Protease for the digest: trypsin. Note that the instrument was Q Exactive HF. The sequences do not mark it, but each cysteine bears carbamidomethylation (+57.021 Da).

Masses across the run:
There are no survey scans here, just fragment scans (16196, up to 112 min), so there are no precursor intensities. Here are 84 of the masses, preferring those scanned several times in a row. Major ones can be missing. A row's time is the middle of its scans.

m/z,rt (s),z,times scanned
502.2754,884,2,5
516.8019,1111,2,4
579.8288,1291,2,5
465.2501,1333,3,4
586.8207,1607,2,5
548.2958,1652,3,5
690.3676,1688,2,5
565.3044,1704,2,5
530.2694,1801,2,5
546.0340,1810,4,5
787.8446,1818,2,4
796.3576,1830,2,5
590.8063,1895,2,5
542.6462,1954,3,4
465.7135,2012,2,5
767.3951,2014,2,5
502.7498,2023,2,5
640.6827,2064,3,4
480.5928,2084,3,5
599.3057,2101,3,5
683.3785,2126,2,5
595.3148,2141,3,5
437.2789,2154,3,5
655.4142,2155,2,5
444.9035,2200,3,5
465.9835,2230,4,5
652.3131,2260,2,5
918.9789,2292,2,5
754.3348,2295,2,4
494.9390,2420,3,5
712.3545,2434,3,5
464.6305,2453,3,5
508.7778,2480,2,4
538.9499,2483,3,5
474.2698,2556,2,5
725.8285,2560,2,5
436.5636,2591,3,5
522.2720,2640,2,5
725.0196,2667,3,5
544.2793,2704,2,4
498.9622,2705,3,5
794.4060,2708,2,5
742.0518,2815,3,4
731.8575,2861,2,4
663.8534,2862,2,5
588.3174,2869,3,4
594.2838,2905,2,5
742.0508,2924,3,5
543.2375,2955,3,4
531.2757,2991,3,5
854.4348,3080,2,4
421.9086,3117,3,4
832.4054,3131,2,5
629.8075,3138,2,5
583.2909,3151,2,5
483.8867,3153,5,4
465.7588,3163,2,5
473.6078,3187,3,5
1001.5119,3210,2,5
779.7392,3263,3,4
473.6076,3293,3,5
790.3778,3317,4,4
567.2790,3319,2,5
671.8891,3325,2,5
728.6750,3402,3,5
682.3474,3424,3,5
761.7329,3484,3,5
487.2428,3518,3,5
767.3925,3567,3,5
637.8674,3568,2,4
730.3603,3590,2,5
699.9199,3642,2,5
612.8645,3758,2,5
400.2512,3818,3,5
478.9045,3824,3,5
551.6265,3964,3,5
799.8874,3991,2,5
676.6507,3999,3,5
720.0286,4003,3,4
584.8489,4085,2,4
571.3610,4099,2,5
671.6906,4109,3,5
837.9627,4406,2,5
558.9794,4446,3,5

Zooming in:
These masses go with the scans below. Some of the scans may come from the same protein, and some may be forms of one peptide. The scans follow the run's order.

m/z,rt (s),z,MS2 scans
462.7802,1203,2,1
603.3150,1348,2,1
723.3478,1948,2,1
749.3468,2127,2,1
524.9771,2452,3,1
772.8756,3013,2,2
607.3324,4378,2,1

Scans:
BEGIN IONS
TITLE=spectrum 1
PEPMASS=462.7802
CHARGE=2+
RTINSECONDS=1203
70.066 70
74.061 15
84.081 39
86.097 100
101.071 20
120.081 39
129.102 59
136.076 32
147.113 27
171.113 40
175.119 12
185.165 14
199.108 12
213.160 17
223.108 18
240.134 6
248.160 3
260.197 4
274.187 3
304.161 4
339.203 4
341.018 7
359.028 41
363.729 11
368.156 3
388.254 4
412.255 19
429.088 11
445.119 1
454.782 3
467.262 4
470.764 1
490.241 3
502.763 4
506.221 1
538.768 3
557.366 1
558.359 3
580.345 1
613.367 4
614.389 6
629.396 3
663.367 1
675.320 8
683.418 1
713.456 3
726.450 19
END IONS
Fragment matches: y1 +K (147.11); y2 +L (260.20); y3 +Q (388.25); y5 +AV (558.36); y6 +A (629.40); y7 +P (726.45); y7 2+ (363.73); y8 2+ +P (412.26); b2 +TP (199.11); y1-H2O (129.10); a1 (74.06); a2 (171.11); internal PAA (240.13); internal PAAV (339.20); internal PAAVQ (467.26); internal PAAVQL (580.35); immonium P (70.07); immonium K-NH3 (84.08); immonium L/I (86.10); immonium Q (101.07)
Top hit: TPPAAVQLK 0.99

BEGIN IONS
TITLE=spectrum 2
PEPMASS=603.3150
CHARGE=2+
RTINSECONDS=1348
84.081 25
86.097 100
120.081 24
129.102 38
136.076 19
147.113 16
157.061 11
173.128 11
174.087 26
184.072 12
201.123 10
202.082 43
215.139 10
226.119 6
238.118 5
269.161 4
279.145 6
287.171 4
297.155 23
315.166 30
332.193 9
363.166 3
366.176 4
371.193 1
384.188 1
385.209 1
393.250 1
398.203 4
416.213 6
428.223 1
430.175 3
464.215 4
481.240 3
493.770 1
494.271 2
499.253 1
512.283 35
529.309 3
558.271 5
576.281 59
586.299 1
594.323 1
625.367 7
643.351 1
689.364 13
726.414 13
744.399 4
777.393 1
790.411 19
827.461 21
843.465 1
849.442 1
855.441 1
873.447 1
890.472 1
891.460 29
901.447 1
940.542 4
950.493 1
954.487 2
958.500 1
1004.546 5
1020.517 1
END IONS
Fragment matches: y1 +K (147.11); y4 +GGA (332.19); y6 +PM[+15.9949] (576.28); y7 +L (689.36); y8 +T (790.41); y9 +T (891.46); y10 +L (1004.55); b2 +NS (202.08); b3 +L (315.17); b4 +T (416.21); y1-H2O (129.10); y2-NH3 (201.12); y6-CH4SO (512.28); y7-CH4SO (625.37); y8-CH4SO (726.41); y9-CH4SO (827.46); y9-H2O (873.45); y10-CH4SO (940.54); y10-H2O 2+ (493.77); b2-H2O (184.07); b3-H2O (297.16); b4-H2O (398.20); b5-H2O (499.25); a2 (174.09); a3 (287.17); internal LT (215.14); internal PM[+15.9949]GGA (430.18); immonium K-NH3 (84.08); immonium L/I (86.10)
Top hit: NSLTTLPM[+15.9949]GGAK 0.99

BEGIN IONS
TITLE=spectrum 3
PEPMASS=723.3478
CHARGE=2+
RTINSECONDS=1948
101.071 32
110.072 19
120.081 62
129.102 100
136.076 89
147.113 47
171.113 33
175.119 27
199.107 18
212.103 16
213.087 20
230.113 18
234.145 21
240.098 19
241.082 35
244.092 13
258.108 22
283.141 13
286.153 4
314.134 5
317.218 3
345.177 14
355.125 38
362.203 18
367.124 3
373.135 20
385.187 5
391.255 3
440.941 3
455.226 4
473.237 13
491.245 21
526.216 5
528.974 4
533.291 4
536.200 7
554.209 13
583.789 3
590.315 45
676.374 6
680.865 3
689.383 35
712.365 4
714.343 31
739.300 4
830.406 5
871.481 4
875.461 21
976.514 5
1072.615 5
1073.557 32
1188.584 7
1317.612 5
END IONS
Fragment matches: y1 +K (147.11); y2 +S (234.15); y3 +Q (362.20); y4 +E (491.25); y5 +V (590.32); y6 +V (689.38); y7 +W (875.46); y8 +T (976.51); y9 +P (1073.56); y10 +D (1188.58); b2 +QE (258.11); b3 +D (373.14); y1-H2O (129.10); y3-NH3 (345.18); y4-H2O (473.24); b2-H2O (240.10); b2-NH3 (241.08); b3-H2O (355.13); b5-NH3 (554.21); b6-H2O (739.30); a1 (101.07); a2 (230.11); parent-H2O 2+ (714.34); internal PT-CO (171.11); internal PT (199.11); internal DP (213.09); internal WV (286.15); internal DPT (314.13); internal PTW (385.19); internal PTWVVE (712.37)
Top hit: QEDPTWVVEQSK 0.99

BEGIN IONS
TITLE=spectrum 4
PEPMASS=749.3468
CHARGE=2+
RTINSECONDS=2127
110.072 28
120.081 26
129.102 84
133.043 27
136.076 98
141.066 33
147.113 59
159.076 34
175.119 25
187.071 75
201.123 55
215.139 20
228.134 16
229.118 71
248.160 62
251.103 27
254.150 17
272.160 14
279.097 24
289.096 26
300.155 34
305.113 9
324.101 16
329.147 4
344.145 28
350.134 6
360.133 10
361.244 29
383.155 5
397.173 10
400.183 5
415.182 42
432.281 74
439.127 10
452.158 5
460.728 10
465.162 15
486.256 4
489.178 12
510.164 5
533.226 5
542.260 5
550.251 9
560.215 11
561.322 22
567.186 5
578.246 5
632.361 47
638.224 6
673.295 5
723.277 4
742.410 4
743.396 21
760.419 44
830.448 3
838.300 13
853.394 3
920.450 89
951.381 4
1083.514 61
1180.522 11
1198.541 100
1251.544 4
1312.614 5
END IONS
Fragment matches: y1 +K (147.11); y2 +T (248.16); y3 +L (361.24); y4 +A (432.28); y5 +E (561.32); y6 +A (632.36); y7 +Q (760.42); y8 +C (920.45); y8 2+ (460.73); y9 +Y (1083.51); y9 2+ (542.26); y10 +D (1198.54); b2 +AD (187.07); b3 +I (300.16); b4 +D (415.18); b5 +Y (578.25); y1-H2O (129.10); y7-H2O (742.41); y7-NH3 (743.40); y10-H2O (1180.52); b4-H2O (397.17); a2 (159.08); a3 (272.16); a5 (550.25); internal DI-CO (201.12); internal LT (215.14); internal DI (229.12); internal DY-CO (251.10); internal DY (279.10); internal CQ (289.10); internal YC (324.10); internal QAE (329.15); internal DID (344.15); internal CQA (360.13); internal QAEA (400.18); internal DYC (439.13); internal YCQ (452.16); internal CQAE (489.18); internal DYCQ (567.19); immonium C(cam) (133.04); immonium Y (136.08)
Top hit: ADIDYCQAEALTK 0.75

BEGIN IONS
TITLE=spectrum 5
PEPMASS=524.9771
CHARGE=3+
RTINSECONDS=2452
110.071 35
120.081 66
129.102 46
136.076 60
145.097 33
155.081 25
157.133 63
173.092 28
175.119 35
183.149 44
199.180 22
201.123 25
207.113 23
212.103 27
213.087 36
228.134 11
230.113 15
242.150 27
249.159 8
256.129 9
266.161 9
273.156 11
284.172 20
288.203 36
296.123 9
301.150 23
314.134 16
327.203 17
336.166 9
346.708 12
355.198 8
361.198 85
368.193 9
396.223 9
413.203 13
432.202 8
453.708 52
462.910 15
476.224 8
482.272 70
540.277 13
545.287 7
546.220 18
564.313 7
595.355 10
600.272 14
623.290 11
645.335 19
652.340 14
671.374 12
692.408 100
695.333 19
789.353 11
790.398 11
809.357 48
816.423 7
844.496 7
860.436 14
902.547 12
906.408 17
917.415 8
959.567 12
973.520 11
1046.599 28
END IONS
Fragment matches: y2 +HK (284.17); y4 +PT (482.27); y5 +L (595.36); y6 +P (692.41); y6 2+ (346.71); y8 +PI (902.55); y9 +G (959.57); y10 +S (1046.60); b2 +AT (173.09); b3 +G (230.11); b4 +A (301.15); b8 (671.37); y1-H2O (129.10); y2-H2O (266.16); y3-NH3 (368.19); b2-H2O (155.08); b3-H2O (212.10); b5-H2O (396.22); a2 (145.10); a4 (273.16); internal GAI (242.15); internal PTH (336.17); internal ISGP (355.20); immonium H (110.07)
Top hit: ATGAIISGPIPLPTHK 0.99
Probable second peptide in the scan: SVVSSVVQDELCPR (3+, m/z 525.60): y1 (175.12); y3 (432.20); y4 (545.29); y6 (789.35); y7 (917.42)

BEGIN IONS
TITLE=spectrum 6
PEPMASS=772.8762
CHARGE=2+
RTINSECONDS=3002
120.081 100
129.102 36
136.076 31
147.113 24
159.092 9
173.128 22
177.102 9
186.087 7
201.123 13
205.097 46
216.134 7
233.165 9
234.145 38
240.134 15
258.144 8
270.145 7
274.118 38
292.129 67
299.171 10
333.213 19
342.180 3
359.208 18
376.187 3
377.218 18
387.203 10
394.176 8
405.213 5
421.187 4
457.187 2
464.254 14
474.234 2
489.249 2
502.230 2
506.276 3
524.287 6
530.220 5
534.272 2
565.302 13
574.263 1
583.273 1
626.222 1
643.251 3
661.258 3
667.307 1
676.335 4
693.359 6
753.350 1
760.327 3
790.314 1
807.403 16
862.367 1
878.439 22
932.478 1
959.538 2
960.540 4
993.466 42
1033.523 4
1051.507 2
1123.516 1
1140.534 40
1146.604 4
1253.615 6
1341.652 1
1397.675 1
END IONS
Fragment matches: y1 +K (147.11); y2 +S (234.15); y3 +V (333.21); y4 +M (464.25); y5 +T (565.30); y6 +Q (693.36); y7 +N (807.40); y8 +A (878.44); y9 +D (993.47); y10 +F (1140.53); y11 +L (1253.62); y13 +GS (1397.68); b2 +FG (205.10); b3 +S (292.13); b4 +L (405.21); b6 +FD (667.31); y1-H2O (129.10); y2-H2O (216.13); y6-NH3 (676.34); y10-NH3 (1123.52); b3-H2O (274.12); b4-H2O (387.20); b5-H2O (534.27); a2 (177.10); a4 (377.22); internal SL-CO (173.13); internal AN (186.09); internal SL (201.12); internal GSL-H2O (240.13); internal GSL (258.14); internal LFD (376.19); immonium F (120.08)
Top hit: FGSLFDANQTMVSK 0.99

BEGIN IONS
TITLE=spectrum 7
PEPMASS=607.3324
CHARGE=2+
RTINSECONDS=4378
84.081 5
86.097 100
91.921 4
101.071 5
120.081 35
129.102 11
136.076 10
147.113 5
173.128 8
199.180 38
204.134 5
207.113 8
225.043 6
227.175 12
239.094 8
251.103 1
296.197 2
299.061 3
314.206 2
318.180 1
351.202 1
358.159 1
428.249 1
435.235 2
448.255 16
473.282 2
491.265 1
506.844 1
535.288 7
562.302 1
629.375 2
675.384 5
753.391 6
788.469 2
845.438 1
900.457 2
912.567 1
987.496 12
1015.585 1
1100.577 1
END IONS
Fragment matches: y1 +K (147.11); y2 +G (204.13); y3 +F (351.20); y4 +P (448.26); y5 +S (535.29); y7 +FA (753.39); y8 +F (900.46); y9 +S (987.50); y10 +L (1100.58); b2 +LL (227.18); b3 +S (314.21); y1-H2O (129.10); b3-H2O (296.20); a2 (199.18); immonium K-NH3 (84.08); immonium L/I (86.10); immonium F (120.08)
Top hit: LLSFFASPFGK 0.99

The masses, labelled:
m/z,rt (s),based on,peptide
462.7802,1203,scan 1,TPPAAVQLK
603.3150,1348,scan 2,NSLTTLPM[+15.9949]GGAK
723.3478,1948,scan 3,QEDPTWVVEQSK
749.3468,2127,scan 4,ADIDYCQAEALTK (uncertain)
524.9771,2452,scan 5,ATGAIISGPIPLPTHK
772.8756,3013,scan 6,FGSLFDANQTMVSK
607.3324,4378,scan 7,LLSFFASPFGK